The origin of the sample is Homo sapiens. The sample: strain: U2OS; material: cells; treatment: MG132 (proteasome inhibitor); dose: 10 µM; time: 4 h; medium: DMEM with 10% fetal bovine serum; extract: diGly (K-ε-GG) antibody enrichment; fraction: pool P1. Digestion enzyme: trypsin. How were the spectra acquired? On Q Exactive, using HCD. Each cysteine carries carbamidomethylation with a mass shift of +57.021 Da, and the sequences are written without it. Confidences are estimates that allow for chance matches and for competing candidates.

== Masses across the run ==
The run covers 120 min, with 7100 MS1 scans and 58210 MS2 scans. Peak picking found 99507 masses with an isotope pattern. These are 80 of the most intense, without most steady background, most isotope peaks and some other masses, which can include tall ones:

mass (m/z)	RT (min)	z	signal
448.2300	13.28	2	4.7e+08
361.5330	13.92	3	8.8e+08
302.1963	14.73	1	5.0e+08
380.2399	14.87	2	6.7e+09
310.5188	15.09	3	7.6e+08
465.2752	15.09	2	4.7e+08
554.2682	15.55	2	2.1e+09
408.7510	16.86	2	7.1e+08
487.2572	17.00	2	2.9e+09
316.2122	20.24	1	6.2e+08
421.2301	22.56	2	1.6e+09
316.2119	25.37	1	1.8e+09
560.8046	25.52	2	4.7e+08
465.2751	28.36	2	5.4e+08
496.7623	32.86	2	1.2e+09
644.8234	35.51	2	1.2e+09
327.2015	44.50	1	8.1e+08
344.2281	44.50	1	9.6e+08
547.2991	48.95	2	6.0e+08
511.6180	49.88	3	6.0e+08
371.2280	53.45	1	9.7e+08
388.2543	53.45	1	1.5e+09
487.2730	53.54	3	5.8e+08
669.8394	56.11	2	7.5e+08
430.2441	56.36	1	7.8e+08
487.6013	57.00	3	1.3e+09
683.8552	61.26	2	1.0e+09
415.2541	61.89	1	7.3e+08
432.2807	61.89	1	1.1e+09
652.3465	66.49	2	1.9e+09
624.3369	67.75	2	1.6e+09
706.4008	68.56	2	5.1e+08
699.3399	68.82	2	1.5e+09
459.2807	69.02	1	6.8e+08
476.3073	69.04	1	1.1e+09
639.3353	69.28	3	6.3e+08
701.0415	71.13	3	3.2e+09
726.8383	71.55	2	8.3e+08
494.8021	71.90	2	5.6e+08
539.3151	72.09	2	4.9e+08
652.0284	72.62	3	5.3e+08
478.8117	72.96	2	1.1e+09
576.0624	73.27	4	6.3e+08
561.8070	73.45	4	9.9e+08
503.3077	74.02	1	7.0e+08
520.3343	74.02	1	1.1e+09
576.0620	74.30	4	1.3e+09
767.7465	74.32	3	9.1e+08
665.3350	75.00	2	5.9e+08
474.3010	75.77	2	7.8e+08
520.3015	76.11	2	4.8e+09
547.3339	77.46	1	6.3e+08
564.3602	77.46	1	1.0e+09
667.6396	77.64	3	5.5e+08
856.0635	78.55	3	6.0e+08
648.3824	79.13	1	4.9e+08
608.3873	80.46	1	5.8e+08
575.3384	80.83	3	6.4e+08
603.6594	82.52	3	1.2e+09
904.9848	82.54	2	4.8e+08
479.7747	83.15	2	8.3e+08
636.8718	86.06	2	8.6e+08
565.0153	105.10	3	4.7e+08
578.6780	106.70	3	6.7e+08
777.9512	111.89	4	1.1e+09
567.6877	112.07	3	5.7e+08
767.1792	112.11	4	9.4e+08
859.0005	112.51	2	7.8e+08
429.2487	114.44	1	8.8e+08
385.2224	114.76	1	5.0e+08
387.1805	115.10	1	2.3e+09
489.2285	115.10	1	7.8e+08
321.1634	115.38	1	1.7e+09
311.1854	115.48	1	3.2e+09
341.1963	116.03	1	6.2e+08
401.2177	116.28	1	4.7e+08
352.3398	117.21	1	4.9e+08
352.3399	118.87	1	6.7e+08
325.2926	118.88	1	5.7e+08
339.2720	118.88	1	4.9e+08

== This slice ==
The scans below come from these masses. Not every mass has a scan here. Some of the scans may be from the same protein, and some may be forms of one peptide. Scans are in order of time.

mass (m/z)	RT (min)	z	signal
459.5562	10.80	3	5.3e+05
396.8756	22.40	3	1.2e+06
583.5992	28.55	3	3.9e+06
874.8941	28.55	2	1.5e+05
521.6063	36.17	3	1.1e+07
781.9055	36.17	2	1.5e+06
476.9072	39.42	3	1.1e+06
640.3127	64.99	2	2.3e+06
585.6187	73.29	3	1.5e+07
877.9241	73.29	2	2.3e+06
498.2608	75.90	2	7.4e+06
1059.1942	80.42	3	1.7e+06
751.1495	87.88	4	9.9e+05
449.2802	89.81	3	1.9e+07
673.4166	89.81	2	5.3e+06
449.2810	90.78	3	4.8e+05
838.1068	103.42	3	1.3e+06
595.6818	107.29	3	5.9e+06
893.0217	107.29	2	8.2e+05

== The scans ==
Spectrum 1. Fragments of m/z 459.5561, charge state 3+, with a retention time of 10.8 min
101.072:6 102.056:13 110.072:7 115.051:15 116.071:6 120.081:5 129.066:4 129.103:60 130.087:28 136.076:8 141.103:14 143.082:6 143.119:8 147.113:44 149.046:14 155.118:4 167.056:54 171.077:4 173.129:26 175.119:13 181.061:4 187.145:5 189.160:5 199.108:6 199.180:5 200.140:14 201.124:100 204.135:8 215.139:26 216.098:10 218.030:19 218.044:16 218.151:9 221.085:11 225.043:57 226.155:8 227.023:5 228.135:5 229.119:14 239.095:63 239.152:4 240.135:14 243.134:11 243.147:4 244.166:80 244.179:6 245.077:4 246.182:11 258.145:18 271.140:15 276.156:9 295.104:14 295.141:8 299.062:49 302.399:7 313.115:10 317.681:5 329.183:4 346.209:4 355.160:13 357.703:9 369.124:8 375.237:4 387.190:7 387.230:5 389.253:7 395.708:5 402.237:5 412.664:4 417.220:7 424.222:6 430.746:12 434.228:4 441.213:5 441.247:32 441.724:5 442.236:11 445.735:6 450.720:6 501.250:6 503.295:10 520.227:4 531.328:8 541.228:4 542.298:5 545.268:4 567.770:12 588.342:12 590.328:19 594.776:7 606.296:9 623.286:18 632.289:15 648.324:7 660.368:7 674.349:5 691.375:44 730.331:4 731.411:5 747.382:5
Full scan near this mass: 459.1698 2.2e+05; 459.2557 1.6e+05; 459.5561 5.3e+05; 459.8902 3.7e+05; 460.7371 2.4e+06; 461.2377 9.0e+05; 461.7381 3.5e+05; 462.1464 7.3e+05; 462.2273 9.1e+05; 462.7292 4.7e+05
Suggested sequence: IEDEK[+114.0429]KDEEK (confidence 90%); or IEDEKK[+114.0429]DEEK (confidence 5%)
Too few site-determining ions to place the modification firmly.
Protein: Nucleosome assembly protein 1-like 1 (NAP1L1, P55209)
Peak annotations (top candidate): 147.11 [y1 +K], 276.16 [y2 +E], 520.23 [y4 +DE], 648.32 [y5 +K], 445.74 [y6 2+ +K[+114.0429]], 567.77 [y8 2+ +DE], 632.29 [y9 2+ +E], 243.13 [b2 +IE], 129.10 [y1-H2O], 130.09 [y1-NH3], 258.15 [y2-H2O], 387.19 [y3-H2O], 501.25 [y7-H2O 2+], 623.29 [y9-H2O 2+], 215.14 [a2], 102.06 [immonium E]

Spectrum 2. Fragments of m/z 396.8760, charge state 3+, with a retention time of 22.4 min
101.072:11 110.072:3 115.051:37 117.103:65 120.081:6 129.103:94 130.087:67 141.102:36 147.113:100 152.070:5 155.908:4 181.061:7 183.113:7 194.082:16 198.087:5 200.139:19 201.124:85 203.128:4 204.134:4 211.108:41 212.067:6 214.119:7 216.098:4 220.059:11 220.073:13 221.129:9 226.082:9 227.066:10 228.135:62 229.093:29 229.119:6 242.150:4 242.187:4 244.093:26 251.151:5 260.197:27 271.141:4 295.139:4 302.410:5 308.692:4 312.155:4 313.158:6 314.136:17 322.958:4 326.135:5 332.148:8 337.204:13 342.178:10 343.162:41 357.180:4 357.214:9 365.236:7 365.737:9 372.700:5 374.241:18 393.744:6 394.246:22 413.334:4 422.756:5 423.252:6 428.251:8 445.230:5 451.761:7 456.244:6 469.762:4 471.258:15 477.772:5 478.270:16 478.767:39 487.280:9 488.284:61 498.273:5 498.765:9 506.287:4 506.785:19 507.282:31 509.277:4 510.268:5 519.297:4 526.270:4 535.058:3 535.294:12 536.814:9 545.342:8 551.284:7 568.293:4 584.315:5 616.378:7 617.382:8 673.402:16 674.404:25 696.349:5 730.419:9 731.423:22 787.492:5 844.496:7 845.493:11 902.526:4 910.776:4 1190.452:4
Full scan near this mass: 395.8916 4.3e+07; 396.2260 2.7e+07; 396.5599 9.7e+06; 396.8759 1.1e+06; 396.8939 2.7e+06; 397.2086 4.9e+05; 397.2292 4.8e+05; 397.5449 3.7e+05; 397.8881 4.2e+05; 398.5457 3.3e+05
Suggested sequence: no confident match

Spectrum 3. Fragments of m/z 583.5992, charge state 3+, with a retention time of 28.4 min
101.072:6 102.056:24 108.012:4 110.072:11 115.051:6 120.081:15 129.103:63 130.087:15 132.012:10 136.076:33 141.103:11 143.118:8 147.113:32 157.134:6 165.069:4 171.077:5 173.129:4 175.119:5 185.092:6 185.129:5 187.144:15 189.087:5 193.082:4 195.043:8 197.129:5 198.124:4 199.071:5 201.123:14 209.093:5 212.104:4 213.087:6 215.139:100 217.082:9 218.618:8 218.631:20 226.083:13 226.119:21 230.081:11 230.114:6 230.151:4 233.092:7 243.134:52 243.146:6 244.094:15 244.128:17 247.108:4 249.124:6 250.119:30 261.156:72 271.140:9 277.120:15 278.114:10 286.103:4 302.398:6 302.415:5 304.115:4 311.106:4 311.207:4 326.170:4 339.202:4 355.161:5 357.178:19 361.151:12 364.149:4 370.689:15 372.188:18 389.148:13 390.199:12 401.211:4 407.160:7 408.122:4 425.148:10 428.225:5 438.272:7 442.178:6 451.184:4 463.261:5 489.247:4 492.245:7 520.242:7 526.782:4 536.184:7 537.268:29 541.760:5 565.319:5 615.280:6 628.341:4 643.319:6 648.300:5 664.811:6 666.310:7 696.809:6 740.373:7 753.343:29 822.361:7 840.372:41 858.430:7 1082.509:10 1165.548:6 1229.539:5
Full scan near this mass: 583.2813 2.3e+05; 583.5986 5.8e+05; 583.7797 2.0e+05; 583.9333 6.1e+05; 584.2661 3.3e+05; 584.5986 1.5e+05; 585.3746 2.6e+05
Suggested sequence: IENYM[+15.9949]K[+114.0429]SSEFENK (confidence 99%)
Protein: Serine-protein kinase ATM (ATM, Q13315)
Peak annotations: 147.11 [y1 +K], 261.16 [y2 +N], 390.20 [y3 +E], 537.27 [y4 +F], 666.31 [y5 +E], 753.34 [y6 +S], 840.37 [y7 +S], 1082.51 [y8 +K[+114.0429]], 541.76 [y8 2+], 1229.54 [y9 +M[+15.9949]], 615.28 [y9 2+], 696.81 [y10 2+ +Y], 243.13 [b2 +IE], 357.18 [b3 +N], 520.24 [b4 +Y], 129.10 [y1-H2O], 130.09 [y1-NH3], 243.15 [y2-H2O], 244.13 [y2-NH3], 372.19 [y3-H2O], 648.30 [y5-H2O], 822.36 [y7-H2O], 1165.55 [y9-CH4SO], 664.81 [y10-CH4SO 2+], 215.14 [a2], 492.25 [a4], 189.09 [internal-SE-CO], 199.07 [internal-SE-H2O], 217.08 [internal-SE], 226.08 [internal-EN-H2O], 244.09 [internal-EN], 249.12 [internal-EF-CO], 250.12 [internal-NY-CO], 277.12 [internal-EF], 278.11 [internal-NY], 286.10 [internal-SSE-H2O], 304.12 [internal-SSE], 311.11 [internal-YM[+15.9949]], 364.15 [internal-SEF], 389.15 [internal-ENY-H2O], 407.16 [internal-ENY], 425.15 [internal-NYM[+15.9949]], 451.18 [internal-SSEF], 102.06 [immonium E], 120.08 [immonium F], 136.08 [immonium Y]

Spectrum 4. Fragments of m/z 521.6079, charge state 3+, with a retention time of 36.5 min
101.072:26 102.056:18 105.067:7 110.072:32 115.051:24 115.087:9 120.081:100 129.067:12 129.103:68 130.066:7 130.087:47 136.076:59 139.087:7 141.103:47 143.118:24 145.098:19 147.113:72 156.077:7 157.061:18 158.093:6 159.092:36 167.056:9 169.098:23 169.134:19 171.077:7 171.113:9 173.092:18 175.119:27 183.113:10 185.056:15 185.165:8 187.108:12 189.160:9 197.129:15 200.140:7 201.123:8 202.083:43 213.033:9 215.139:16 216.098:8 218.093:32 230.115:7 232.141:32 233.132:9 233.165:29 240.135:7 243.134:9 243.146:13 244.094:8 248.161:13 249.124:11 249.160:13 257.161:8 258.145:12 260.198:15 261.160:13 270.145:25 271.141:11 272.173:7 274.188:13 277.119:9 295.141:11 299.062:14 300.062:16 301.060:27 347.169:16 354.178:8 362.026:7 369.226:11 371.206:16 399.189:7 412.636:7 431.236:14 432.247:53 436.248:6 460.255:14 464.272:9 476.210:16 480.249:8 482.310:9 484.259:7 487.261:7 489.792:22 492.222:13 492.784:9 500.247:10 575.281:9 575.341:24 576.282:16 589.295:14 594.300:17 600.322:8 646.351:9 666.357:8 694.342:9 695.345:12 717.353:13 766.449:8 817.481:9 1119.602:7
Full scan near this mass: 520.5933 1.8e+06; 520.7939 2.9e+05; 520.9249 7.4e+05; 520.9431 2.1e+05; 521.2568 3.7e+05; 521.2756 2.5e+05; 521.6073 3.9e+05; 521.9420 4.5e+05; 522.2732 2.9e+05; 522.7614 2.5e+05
Suggested sequence: SNLESSQK[+114.0429]SDLLK (confidence 90%)
Protein: Serine-protein kinase ATM (ATM, Q13315)
Peak annotations: 147.11 [y1 +K], 260.20 [y2 +L], 575.34 [y5 +SDL], 817.48 [y6 +K[+114.0429]], 1119.60 [y9 +SSQ], 202.08 [b2 +SN], 129.10 [y1-H2O], 130.09 [y1-NH3], 464.27 [y7-H2O 2+], 185.06 [b2-NH3], 101.07 [immonium Q], 102.06 [immonium E]

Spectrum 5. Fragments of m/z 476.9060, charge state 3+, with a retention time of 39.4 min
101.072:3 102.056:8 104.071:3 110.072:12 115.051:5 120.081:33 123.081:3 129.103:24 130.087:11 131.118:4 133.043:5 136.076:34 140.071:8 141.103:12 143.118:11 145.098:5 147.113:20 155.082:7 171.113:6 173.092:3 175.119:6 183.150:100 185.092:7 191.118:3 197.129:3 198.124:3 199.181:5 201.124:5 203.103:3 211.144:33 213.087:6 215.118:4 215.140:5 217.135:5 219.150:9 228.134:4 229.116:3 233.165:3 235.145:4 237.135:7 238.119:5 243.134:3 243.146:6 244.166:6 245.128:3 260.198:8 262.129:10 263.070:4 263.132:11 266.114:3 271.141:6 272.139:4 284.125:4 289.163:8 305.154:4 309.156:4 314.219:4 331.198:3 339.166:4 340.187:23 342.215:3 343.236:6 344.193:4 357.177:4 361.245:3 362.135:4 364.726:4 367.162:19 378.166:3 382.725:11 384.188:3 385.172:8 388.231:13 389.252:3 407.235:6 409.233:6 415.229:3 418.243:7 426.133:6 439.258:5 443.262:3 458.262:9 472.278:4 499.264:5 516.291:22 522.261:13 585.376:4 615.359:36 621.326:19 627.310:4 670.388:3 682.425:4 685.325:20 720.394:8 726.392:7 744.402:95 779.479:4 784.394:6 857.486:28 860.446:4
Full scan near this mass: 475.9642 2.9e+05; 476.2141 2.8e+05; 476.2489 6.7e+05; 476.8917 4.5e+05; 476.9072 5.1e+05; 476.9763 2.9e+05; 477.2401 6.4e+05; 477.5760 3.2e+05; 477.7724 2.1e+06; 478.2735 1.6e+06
Suggested sequence: ETATK[+114.0429]VYDM[+15.9949]LK (confidence 99%)
Protein: Serine-protein kinase ATM (ATM, Q13315)
Peak annotations: 147.11 [y1 +K], 260.20 [y2 +L], 407.24 [y3 +M[+15.9949]], 522.26 [y4 +D], 685.33 [y5 +Y], 784.39 [y6 +V], 129.10 [y1-H2O], 130.09 [y1-NH3], 343.24 [y3-CH4SO], 458.26 [y4-CH4SO], 621.33 [y5-CH4SO], 720.39 [y6-CH4SO], 384.19 [y6-NH3 2+], 213.09 [b2-H2O], 284.13 [b3-H2O], 385.17 [b4-H2O], 627.31 [b5-H2O], 102.06 [a1], 203.10 [a2], 378.17 [internal-VYD], 415.23 [internal-ATK[+114.0429]], 426.13 [internal-YDM[+15.9949]], 443.26 [internal-TK[+114.0429]V], 136.08 [immonium Y]

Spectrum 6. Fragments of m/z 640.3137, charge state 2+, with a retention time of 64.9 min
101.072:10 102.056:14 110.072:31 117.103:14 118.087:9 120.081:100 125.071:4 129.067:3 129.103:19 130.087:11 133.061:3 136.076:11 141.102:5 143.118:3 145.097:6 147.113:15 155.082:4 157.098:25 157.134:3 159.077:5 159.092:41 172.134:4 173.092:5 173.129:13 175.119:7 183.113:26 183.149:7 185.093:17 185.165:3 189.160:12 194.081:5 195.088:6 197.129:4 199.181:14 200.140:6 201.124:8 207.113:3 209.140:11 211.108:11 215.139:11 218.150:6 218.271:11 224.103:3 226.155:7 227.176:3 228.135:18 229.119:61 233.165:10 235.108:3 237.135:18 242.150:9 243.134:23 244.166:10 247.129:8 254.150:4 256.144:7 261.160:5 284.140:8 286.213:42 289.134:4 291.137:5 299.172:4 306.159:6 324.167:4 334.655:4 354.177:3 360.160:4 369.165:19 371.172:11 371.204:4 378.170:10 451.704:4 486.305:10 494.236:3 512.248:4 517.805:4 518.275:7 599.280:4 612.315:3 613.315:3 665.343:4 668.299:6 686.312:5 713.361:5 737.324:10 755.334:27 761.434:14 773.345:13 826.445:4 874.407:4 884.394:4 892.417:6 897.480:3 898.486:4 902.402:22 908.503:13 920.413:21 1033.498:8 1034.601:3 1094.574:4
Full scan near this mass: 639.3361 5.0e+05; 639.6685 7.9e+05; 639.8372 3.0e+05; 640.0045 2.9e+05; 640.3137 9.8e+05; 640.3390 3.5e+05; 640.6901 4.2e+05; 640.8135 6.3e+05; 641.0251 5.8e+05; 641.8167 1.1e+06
Suggested sequence: HVSSTSSSFLEV (confidence 99%)
Protein: Calcium-transporting ATPase type 2C member 1 (ATP2C1, P98194)
Peak annotations: 118.09 [y1 +V], 247.13 [y2 +E], 237.14 [b2 +HV], 324.17 [b3 +S], 512.25 [b5 +ST], 599.28 [b6 +S], 686.31 [b7 +S], 773.35 [b8 +S], 920.41 [b9 +F], 1033.50 [b10 +L], 229.12 [y2-H2O], 306.16 [b3-H2O], 494.24 [b5-H2O], 291.14 [b6-H2O 2+], 668.30 [b7-H2O], 334.66 [b7-H2O 2+], 755.33 [b8-H2O], 378.17 [b8-H2O 2+], 902.40 [b9-H2O], 451.70 [b9-H2O 2+], 209.14 [a2], 892.42 [a9], 102.06 [immonium E], 110.07 [immonium H], 120.08 [immonium F]

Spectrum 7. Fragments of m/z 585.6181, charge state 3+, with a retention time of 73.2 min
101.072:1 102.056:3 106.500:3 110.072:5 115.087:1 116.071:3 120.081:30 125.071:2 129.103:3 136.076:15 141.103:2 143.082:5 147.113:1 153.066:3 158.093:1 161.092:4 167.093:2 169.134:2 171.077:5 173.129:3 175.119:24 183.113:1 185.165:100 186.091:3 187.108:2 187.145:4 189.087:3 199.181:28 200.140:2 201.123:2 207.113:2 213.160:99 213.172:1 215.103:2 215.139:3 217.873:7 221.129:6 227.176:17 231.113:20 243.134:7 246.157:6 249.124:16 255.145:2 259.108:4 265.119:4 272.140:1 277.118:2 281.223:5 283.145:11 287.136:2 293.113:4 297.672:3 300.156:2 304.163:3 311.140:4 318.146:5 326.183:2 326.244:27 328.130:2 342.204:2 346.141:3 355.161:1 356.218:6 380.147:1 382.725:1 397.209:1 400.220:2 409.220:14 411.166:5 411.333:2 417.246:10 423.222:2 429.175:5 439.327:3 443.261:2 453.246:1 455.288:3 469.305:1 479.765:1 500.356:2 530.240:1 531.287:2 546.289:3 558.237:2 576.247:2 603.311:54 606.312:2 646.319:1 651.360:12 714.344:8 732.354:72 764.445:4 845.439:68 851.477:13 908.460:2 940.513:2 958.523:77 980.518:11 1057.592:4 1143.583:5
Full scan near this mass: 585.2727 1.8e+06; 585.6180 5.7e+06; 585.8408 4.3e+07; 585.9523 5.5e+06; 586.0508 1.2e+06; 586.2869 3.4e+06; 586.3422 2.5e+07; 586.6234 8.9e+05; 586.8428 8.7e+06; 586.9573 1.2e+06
Suggested sequence: EFSTFYESLK[+114.0429]YAR (confidence 99%)
Protein: Serine-protein kinase ATM (ATM, Q13315)
Peak annotations: 175.12 [y1 +R], 246.16 [y2 +A], 409.22 [y3 +Y], 651.36 [y4 +K[+114.0429]], 326.18 [y4 2+], 764.45 [y5 +L], 382.73 [y5 2+], 851.48 [y6 +S], 980.52 [y7 +E], 1143.58 [y8 +Y], 277.12 [b2 +EF], 158.09 [y1-NH3], 259.11 [b2-H2O], 346.14 [b3-H2O], 102.06 [a1], 249.12 [a2], 120.08 [immonium F], 136.08 [immonium Y]
Probably mixed in: LVILEGELER [z=2] - 213.16 [b2], 304.16 [y2], 326.24 [b3], 417.25 [y3], 439.33 [b4], 546.29 [y4], 603.31 [y5], 732.35 [y6], 845.44 [y7], 958.52 [y8], 1057.59 [y9]

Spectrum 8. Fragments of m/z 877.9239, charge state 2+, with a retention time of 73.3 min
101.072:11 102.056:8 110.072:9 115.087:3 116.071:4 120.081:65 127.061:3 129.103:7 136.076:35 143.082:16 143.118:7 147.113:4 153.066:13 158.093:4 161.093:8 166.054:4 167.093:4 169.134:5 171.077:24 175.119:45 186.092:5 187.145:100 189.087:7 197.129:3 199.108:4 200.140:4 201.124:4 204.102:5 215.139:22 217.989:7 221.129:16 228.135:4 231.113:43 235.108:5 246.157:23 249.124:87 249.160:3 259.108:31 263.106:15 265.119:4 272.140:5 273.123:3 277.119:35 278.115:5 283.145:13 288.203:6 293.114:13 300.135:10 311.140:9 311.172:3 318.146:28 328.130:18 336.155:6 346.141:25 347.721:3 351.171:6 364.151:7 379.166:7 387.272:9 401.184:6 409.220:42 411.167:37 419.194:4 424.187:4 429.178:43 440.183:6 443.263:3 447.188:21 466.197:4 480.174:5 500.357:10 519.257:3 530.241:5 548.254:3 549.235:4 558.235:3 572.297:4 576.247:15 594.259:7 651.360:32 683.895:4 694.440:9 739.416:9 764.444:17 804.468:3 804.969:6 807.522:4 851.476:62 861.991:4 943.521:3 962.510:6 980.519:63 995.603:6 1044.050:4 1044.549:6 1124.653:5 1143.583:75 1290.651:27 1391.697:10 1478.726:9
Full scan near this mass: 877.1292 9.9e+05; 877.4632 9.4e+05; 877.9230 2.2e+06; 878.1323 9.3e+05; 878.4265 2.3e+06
The same neutral mass as scan 7, at another charge and at about the same time. Recurring here: that scan's y1, y2, y3, y4, y5, y6, y7 and y8.
Suggested sequence: EFSTFYESLK[+114.0429]YAR (confidence 99%)
Protein: Serine-protein kinase ATM (ATM, Q13315)
Peak annotations: 175.12 [y1 +R], 246.16 [y2 +A], 409.22 [y3 +Y], 651.36 [y4 +K[+114.0429]], 764.44 [y5 +L], 851.48 [y6 +S], 980.52 [y7 +E], 1143.58 [y8 +Y], 572.30 [y8 2+], 1290.65 [y9 +F], 1391.70 [y10 +T], 1478.73 [y11 +S], 277.12 [b2 +EF], 364.15 [b3 +S], 158.09 [y1-NH3], 962.51 [y7-H2O], 259.11 [b2-H2O], 346.14 [b3-H2O], 447.19 [b4-H2O], 594.26 [b5-H2O], 102.06 [a1], 249.12 [a2], 336.16 [a3], 161.09 [internal-ST-CO], 171.08 [internal-ST-H2O], 189.09 [internal-ST], 201.12 [internal-SL], 235.11 [internal-FS], 265.12 [internal-YE-CO], 283.15 [internal-FY-CO], 293.11 [internal-YE], 311.14 [internal-FY], 440.18 [internal-FYE], 443.26 [internal-SLK[+114.0429]], 120.08 [immonium F], 136.08 [immonium Y]

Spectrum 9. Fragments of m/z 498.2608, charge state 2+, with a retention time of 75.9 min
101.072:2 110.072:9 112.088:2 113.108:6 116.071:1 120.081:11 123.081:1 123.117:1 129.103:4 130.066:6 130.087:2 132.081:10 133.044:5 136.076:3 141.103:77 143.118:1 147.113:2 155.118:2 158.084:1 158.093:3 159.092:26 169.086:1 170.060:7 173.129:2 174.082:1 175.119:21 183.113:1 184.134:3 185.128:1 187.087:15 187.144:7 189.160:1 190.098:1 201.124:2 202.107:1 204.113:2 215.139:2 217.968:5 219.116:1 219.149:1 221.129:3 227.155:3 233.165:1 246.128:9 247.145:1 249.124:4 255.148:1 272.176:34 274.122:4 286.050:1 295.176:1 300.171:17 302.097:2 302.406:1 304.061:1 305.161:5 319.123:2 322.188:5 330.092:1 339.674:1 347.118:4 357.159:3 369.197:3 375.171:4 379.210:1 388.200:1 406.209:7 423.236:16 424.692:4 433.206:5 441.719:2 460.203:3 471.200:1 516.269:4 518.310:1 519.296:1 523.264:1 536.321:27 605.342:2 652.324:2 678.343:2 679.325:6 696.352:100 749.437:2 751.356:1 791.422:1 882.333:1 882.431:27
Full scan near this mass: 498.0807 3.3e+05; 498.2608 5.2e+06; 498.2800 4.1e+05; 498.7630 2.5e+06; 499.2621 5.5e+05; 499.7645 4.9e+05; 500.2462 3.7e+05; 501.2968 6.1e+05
Suggested sequence: IWCITFR (confidence 99%)
Protein: Serine-protein kinase ATM (ATM, Q13315)
Peak annotations: 175.12 [y1 +R], 322.19 [y2 +F], 423.24 [y3 +T], 536.32 [y4 +I], 696.35 [y5 +C], 882.43 [y6 +W], 441.72 [y6 2+], 300.17 [b2 +IW], 460.20 [b3 +C], 158.09 [y1-NH3], 305.16 [y2-NH3], 406.21 [y3-NH3], 518.31 [y4-H2O], 519.30 [y4-NH3], 678.34 [y5-H2O], 679.33 [y5-NH3], 339.67 [y5-H2O 2+], 433.21 [y6-NH3 2+], 272.18 [a2], 187.14 [internal-IT-CO], 215.14 [internal-IT], 221.13 [internal-TF-CO], 246.13 [internal-CI-CO], 249.12 [internal-TF], 274.12 [internal-CI], 319.12 [internal-WC-CO], 347.12 [internal-WC], 357.16 [internal-CIT-H2O], 375.17 [internal-CIT], 112.09 [immonium R-NH3], 120.08 [immonium F], 133.04 [immonium C(cam)], 159.09 [immonium W]

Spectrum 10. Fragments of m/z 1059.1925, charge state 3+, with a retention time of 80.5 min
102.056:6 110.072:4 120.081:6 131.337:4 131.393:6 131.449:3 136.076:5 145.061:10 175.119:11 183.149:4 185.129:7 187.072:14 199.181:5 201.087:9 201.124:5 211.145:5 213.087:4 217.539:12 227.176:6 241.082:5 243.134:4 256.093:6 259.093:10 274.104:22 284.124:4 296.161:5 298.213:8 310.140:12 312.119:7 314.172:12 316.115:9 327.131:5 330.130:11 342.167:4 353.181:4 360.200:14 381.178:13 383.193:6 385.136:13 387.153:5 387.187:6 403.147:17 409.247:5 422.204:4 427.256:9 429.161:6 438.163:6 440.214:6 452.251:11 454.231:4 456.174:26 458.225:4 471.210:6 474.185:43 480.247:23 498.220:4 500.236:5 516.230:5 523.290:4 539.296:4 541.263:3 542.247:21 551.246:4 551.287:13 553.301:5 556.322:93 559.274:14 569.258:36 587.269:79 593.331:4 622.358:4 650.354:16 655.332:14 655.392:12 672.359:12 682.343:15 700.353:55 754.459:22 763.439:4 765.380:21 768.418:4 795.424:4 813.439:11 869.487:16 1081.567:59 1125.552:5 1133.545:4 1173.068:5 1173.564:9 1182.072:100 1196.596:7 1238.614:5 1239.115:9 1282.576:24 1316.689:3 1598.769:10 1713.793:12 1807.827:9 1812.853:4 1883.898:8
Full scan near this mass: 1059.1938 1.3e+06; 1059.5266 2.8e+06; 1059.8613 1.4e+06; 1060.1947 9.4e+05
Suggested sequence: SGEEALIIPPDAVAVDCK[+114.0429]DPDDVVPVGQR (confidence 99%)
Protein: Integral membrane protein 2B (ITM2B, Q9Y287)
Peak annotations: 175.12 [y1 +R], 360.20 [y3 +GQ], 556.32 [y5 +PV], 655.39 [y6 +V], 754.46 [y7 +V], 869.49 [y8 +D], 1081.57 [y10 +PD], 1196.60 [y11 +D], 1598.77 [y13 +CK[+114.0429]], 1713.79 [y14 +D], 1812.85 [y15 +V], 1883.90 [y16 +A], 1133.55 [y20 2+], 1182.07 [y21 2+ +P], 1238.61 [y22 2+ +I], 145.06 [b2 +SG], 274.10 [b3 +E], 403.15 [b4 +E], 474.19 [b5 +A], 587.27 [b6 +L], 700.35 [b7 +I], 813.44 [b8 +I], 539.30 [y5-NH3], 1173.07 [y21-H2O 2+], 1173.56 [y21-NH3 2+], 256.09 [b3-H2O], 385.14 [b4-H2O], 456.17 [b5-H2O], 569.26 [b6-H2O], 682.34 [b7-H2O], 795.42 [b8-H2O], 559.27 [a6], 672.36 [a7], 183.15 [internal-IP-CO], 185.13 [internal-AL], 187.07 [internal-GE], 199.18 [internal-LI-CO], 201.09 [internal-EA], 211.15 [internal-IP], 213.09 [internal-PD], 227.18 [internal-LI], 241.08 [internal-EE-H2O], 259.09 [internal-EE], 284.12 [internal-PDA], 296.16 [internal-EAL-H2O], 298.21 [internal-ALI], 310.14 [internal-PPD], 312.12 [internal-EEA-H2O], 314.17 [internal-EAL], 316.12 [internal-GEE], 330.13 [internal-EEA], 381.18 [internal-PPDA], 383.19 [internal-PDAV], 387.15 [internal-GEEA], 427.26 [internal-EALI], 454.23 [internal-PDAVA], 480.25 [internal-PPDAV], 551.29 [internal-PPDAVA], 553.30 [internal-PDAVAV], 102.06 [immonium E], 1239.12 [y22 2+ isotope]

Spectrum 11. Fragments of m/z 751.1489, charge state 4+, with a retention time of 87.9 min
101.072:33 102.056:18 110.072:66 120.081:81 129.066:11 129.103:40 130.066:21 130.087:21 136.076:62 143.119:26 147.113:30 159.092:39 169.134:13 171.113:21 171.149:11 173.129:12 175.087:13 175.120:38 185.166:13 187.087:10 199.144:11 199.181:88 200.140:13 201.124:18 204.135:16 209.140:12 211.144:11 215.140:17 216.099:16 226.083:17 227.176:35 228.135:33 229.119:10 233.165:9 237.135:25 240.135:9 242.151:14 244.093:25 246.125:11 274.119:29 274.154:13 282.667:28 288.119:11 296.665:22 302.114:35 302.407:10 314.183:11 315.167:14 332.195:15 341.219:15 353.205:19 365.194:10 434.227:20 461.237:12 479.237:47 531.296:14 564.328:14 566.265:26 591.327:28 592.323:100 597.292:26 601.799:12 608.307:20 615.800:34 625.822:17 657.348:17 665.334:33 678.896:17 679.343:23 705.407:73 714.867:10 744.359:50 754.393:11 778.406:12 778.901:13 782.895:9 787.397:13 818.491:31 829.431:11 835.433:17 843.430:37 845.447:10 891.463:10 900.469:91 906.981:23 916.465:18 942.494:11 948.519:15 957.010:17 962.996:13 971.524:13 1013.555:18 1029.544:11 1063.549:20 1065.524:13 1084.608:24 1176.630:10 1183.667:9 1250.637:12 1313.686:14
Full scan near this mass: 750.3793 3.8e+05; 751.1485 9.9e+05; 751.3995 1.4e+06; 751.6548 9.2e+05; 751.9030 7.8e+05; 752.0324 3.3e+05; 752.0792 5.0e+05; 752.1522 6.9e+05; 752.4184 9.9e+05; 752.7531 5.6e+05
Suggested sequence: HVQNILINEQSAELVHIDLGVAFEQGK (confidence 99%)
Protein: Serine-protein kinase ATM (ATM, Q13315)
Peak annotations: 147.11 [y1 +K], 204.14 [y2 +G], 332.20 [y3 +Q], 461.24 [y4 +E], 608.31 [y5 +F], 679.34 [y6 +A], 778.41 [y7 +V], 835.43 [y8 +G], 948.52 [y9 +L], 1063.55 [y10 +D], 1176.63 [y11 +I], 1313.69 [y12 +H], 657.35 [y12 2+], 906.98 [y17 2+], 237.14 [b2 +HV], 365.19 [b3 +Q], 479.24 [b4 +N], 592.32 [b5 +I], 296.67 [b5 2+], 705.41 [b6 +L], 353.21 [b6 2+], 818.49 [b7 +I], 531.30 [b9 2+ +NE], 129.10 [y1-H2O], 130.09 [y1-NH3], 314.18 [y3-H2O], 315.17 [y3-NH3], 209.14 [a2], 564.33 [a5], 228.14 [internal-GVA], 288.12 [internal-SAE], 341.22 [internal-NIL], 101.07 [immonium Q], 102.06 [immonium E], 110.07 [immonium H], 120.08 [immonium F]

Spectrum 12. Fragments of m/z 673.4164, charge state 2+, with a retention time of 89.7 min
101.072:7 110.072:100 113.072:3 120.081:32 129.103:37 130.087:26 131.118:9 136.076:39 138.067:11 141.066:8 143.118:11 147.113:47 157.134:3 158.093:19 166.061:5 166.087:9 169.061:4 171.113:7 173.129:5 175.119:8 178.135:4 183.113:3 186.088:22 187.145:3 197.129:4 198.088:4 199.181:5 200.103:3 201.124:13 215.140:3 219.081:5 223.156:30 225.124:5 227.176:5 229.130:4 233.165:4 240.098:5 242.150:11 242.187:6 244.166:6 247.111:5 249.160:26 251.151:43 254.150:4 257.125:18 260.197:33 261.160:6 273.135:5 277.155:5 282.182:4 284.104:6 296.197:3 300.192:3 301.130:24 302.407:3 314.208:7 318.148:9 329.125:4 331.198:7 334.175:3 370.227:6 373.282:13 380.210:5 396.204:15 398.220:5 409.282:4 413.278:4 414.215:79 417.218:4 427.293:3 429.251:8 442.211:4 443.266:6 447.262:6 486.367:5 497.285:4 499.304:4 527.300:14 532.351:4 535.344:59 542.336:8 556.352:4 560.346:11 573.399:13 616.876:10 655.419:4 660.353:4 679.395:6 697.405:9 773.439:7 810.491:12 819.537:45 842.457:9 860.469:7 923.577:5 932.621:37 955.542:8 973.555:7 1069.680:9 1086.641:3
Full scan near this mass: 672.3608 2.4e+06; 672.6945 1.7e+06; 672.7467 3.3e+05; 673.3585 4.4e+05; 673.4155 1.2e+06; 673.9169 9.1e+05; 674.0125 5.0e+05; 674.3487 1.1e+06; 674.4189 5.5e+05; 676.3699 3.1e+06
Suggested sequence: IYHLFVSLLLK (confidence 99%)
Protein: Serine-protein kinase ATM (ATM, Q13315)
Peak annotations: 147.11 [y1 +K], 260.20 [y2 +L], 373.28 [y3 +L], 486.37 [y4 +L], 573.40 [y5 +S], 819.54 [y7 +FV], 932.62 [y8 +L], 1069.68 [y9 +H], 535.34 [y9 2+], 616.88 [y10 2+ +Y], 277.16 [b2 +IY], 414.22 [b3 +H], 527.30 [b4 +L], 773.44 [b6 +FV], 860.47 [b7 +S], 973.56 [b8 +L], 1086.64 [b9 +L], 129.10 [y1-H2O], 130.09 [y1-NH3], 242.19 [y2-H2O], 396.20 [b3-H2O], 842.46 [b7-H2O], 955.54 [b8-H2O], 249.16 [a2], 499.30 [a4], 173.13 [internal-SL-CO], 183.11 [internal-SL-H2O], 199.18 [internal-LL-CO], 201.12 [internal-SL], 223.16 [internal-HL-CO], 227.18 [internal-LL], 233.17 [internal-LF-CO], 251.15 [internal-HL], 261.16 [internal-LF], 273.14 [internal-YH-CO], 282.18 [internal-VSL-H2O], 296.20 [internal-SLL-H2O], 300.19 [internal-VSL], 301.13 [internal-YH], 314.21 [internal-SLL], 334.18 [internal-FVS], 398.22 [internal-HLF], 413.28 [internal-VSLL], 427.29 [internal-SLLL], 447.26 [internal-LFVS], 497.29 [internal-HLFV], 110.07 [immonium H], 120.08 [immonium F], 136.08 [immonium Y]

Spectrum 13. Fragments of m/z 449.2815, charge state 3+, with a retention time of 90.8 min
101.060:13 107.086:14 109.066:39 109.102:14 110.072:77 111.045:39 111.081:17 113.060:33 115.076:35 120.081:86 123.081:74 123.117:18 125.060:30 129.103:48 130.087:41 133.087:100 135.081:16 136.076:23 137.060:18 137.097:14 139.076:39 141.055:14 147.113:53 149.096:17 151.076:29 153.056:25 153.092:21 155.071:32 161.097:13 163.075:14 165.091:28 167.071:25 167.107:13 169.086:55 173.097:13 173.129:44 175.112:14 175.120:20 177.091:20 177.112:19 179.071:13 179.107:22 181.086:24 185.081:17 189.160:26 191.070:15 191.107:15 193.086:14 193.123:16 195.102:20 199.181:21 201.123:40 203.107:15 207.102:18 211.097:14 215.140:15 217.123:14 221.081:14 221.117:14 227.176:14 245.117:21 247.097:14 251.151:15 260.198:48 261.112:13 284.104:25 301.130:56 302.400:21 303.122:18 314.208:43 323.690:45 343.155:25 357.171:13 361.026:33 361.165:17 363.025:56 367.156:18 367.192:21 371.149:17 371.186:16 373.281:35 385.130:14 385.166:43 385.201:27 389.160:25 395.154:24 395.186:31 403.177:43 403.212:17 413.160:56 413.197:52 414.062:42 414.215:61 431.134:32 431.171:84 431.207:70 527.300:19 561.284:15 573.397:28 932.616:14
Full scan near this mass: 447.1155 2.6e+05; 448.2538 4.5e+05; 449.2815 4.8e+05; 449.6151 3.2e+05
The same neutral mass as scan 12, in a different charge state. Recurring here: that scan's b3, b4, y1, y2, y3, y5 and y8.
Suggested sequence: IYHLFVSLLLK (confidence 99%)
Protein: Serine-protein kinase ATM (ATM, Q13315)
Peak annotations: 147.11 [y1 +K], 260.20 [y2 +L], 373.28 [y3 +L], 573.40 [y5 +SL], 932.62 [y8 +LFV], 414.22 [b3 +IYH], 527.30 [b4 +L], 129.10 [y1-H2O], 130.09 [y1-NH3], 110.07 [immonium H], 120.08 [immonium F], 136.08 [immonium Y]

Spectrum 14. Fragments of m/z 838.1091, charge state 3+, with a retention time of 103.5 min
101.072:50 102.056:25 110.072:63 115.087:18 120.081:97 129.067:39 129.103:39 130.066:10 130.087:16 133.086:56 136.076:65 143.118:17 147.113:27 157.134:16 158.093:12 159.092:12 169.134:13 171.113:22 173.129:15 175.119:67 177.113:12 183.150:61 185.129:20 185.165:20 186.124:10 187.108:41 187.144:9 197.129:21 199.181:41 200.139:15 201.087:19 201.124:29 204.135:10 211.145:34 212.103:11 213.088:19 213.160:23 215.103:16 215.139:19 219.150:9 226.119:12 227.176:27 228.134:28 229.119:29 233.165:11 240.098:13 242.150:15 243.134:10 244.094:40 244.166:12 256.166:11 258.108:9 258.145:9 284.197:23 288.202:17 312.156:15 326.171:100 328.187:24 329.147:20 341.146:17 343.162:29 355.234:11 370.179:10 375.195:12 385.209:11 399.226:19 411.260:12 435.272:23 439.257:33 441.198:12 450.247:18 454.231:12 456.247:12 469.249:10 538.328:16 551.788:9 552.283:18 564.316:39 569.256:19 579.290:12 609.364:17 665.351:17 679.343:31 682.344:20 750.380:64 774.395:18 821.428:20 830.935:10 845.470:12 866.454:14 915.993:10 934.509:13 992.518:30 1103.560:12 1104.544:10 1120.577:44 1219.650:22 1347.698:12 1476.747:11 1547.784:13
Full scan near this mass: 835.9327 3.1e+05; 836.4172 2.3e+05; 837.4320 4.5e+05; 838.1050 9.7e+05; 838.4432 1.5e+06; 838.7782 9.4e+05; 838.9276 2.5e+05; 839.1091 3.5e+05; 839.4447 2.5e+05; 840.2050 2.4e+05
Suggested sequence: AGDPLDLVALAEQVQK[+114.0429]ADEFIR (confidence 99%)
Protein: Uncharacterized protein C1orf50 (C1orf50, Q9BV19)
Peak annotations: 175.12 [y1 +R], 288.20 [y2 +I], 435.27 [y3 +F], 564.32 [y4 +E], 679.34 [y5 +D], 750.38 [y6 +A], 992.52 [y7 +K[+114.0429]], 1120.58 [y8 +Q], 1219.65 [y9 +V], 1347.70 [y10 +Q], 1476.75 [y11 +E], 1547.78 [y12 +A], 774.40 [y12 2+], 830.94 [y13 2+ +L], 866.45 [y14 2+ +A], 915.99 [y15 2+ +V], 129.07 [b2 +AG], 244.09 [b3 +D], 341.15 [b4 +P], 454.23 [b5 +L], 569.26 [b6 +D], 682.34 [b7 +L], 158.09 [y1-NH3], 1103.56 [y8-NH3], 551.79 [y8-H2O 2+], 552.28 [y8-NH3 2+], 665.35 [y10-H2O 2+], 1104.54 [b20-NH3 2+], 101.07 [a2], 256.17 [internal-ALA], 284.20 [internal-LVA], 326.17 [internal-DPL], 328.19 [internal-DLV], 329.15 [internal-AEQ], 355.23 [internal-VALA], 385.21 [internal-ALAE], 399.23 [internal-DLVA], 439.26 [internal-PLDL], 441.20 [internal-DPLD], 538.33 [internal-PLDLV], 609.36 [internal-PLDLVA], 102.06 [immonium E], 120.08 [immonium F]

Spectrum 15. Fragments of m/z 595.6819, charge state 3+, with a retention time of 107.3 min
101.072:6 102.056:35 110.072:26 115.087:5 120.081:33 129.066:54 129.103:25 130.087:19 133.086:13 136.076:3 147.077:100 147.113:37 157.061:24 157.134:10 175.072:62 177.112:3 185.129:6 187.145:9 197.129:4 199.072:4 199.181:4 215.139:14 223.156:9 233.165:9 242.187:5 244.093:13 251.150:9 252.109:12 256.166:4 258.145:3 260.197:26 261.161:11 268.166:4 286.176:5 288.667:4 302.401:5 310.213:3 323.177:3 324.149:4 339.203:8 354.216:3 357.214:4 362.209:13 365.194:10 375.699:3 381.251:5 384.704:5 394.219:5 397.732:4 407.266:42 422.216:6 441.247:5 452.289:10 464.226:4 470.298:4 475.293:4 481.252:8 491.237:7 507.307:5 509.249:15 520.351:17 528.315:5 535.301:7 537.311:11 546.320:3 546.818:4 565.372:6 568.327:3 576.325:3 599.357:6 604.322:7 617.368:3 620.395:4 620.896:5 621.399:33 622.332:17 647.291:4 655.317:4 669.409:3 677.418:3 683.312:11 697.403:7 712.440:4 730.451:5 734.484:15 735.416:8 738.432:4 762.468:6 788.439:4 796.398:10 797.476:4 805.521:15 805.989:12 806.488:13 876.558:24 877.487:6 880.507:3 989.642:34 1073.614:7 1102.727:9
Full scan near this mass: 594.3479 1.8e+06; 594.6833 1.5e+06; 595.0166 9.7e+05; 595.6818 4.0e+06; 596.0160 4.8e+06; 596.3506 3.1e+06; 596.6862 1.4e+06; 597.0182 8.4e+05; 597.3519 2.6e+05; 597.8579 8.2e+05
Suggested sequence: SSSGLNHILAALTIFLK (confidence 99%)
Protein: Serine-protein kinase ATM (ATM, Q13315)
Peak annotations: 147.11 [y1 +K], 260.20 [y2 +L], 407.27 [y3 +F], 520.35 [y4 +I], 621.40 [y5 +T], 734.48 [y6 +L], 805.52 [y7 +A], 876.56 [y8 +A], 989.64 [y9 +L], 1102.73 [y10 +I], 620.40 [y11 2+ +H], 677.42 [y12 2+ +N], 762.47 [y14 2+ +GL], 805.99 [y15 2+ +S], 175.07 [b2 +SS], 683.31 [b7], 796.40 [b8 +I], 129.10 [y1-H2O], 130.09 [y1-NH3], 242.19 [y2-H2O], 797.48 [y15-NH3 2+], 157.06 [b2-H2O], 244.09 [b3-H2O], 147.08 [a2], 655.32 [a7], 157.13 [internal-LA-CO], 185.13 [internal-LA], 187.15 [internal-LT-CO], 197.13 [internal-LT-H2O], 215.14 [internal-LT], 233.17 [internal-IF-CO], 252.11 [internal-NH], 256.17 [internal-LAA], 258.15 [internal-SGL], 261.16 [internal-IF], 268.17 [internal-ALT-H2O], 286.18 [internal-ALT], 357.21 [internal-AALT], 362.21 [internal-TIF], 365.19 [internal-LNH], 422.22 [internal-GLNH], 475.29 [internal-LTIF], 110.07 [immonium H], 120.08 [immonium F], 620.90 [y11 2+ isotope], 806.49 [y15 2+ isotope]
Probably mixed in: HILSVFPLAAGIFFVR [z=3] - 251.15 [b2], 568.33 [y4], 697.40 [b6], 738.43 [y6], 880.51 [y8]

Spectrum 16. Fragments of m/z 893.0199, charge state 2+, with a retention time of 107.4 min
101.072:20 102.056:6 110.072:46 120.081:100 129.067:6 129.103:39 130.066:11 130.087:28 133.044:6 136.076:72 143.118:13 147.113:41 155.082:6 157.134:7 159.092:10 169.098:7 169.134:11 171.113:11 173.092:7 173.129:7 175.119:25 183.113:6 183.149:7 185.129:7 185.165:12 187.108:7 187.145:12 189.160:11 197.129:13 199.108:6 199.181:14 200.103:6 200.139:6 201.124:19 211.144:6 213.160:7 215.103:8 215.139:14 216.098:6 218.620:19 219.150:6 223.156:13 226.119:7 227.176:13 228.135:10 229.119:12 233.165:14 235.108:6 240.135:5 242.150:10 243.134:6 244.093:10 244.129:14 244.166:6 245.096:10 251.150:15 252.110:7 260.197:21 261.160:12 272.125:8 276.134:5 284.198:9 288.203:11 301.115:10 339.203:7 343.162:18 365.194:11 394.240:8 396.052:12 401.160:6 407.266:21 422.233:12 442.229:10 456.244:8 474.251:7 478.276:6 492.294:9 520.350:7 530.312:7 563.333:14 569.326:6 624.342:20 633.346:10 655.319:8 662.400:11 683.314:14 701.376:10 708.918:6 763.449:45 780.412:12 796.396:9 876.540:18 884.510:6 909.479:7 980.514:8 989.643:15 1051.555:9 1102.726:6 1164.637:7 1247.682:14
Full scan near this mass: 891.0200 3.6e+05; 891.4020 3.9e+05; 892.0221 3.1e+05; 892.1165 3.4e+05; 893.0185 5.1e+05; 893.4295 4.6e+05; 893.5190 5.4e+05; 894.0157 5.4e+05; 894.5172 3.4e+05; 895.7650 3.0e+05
Same neutral mass as scan 15, in a different charge state and at about the same time. Recurring here: scan 15's b7, b8, y1, y2, y3, y4, y9 and y10.
Suggested sequence: SSSGLNHILAALTIFLK (confidence 99%)
Protein: Serine-protein kinase ATM (ATM, Q13315)
Peak annotations: 147.11 [y1 +K], 260.20 [y2 +L], 407.27 [y3 +F], 520.35 [y4 +I], 989.64 [y9], 1102.73 [y10 +I], 683.31 [b7], 796.40 [b8 +I], 909.48 [b9 +L], 980.51 [b10 +A], 1051.56 [b11 +A], 1164.64 [b12 +L], 633.35 [b13 2+ +T], 129.10 [y1-H2O], 130.09 [y1-NH3], 244.09 [b3-H2O], 301.12 [b4-H2O], 1247.68 [b13-H2O], 624.34 [b13-H2O 2+], 655.32 [a7], 884.51 [precursor-NH3 2+], 365.19 [internal-LNH], 478.28 [internal-LNHI], 110.07 [immonium H], 120.08 [immonium F]

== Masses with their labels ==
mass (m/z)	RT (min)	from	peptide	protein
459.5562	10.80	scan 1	IEDEK[+114.0429]KDEEK (site uncertain)	NAP1L1
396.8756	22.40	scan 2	unlabelled	-
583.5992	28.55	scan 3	IENYM[+15.9949]K[+114.0429]SSEFENK	ATM
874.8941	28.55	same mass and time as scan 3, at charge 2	IENYM[+15.9949]K[+114.0429]SSEFENK	ATM
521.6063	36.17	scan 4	SNLESSQK[+114.0429]SDLLK	ATM
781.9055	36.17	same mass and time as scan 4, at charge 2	SNLESSQK[+114.0429]SDLLK	ATM
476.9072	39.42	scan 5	ETATK[+114.0429]VYDM[+15.9949]LK	ATM
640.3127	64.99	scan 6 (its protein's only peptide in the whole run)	HVSSTSSSFLEV	ATP2C1 (rests on one peptide)
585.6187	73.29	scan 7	EFSTFYESLK[+114.0429]YAR	ATM
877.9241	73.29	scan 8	EFSTFYESLK[+114.0429]YAR	ATM
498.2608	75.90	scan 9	IWCITFR	ATM
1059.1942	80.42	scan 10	SGEEALIIPPDAVAVDCK[+114.0429]DPDDVVPVGQR	ITM2B
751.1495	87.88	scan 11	HVQNILINEQSAELVHIDLGVAFEQGK	ATM
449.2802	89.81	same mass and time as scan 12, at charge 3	IYHLFVSLLLK	ATM
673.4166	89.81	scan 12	IYHLFVSLLLK	ATM
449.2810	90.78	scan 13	IYHLFVSLLLK	ATM
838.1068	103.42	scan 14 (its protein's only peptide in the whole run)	AGDPLDLVALAEQVQK[+114.0429]ADEFIR	C1orf50 (rests on one peptide)
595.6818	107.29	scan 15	SSSGLNHILAALTIFLK	ATM
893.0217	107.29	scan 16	SSSGLNHILAALTIFLK	ATM

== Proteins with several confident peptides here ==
- Scans 3, 4, 5, 7, 8, 9, 11, 12, 13, 15 and 16: 8 peptides of Serine-protein kinase ATM (ATM, Q13315). These scans cover residues 225-241, 470-482, 487-493, 1313-1323, 1441-1451, 2139-2151, 2401-2413 and 2872-2898 of its 3056 residues.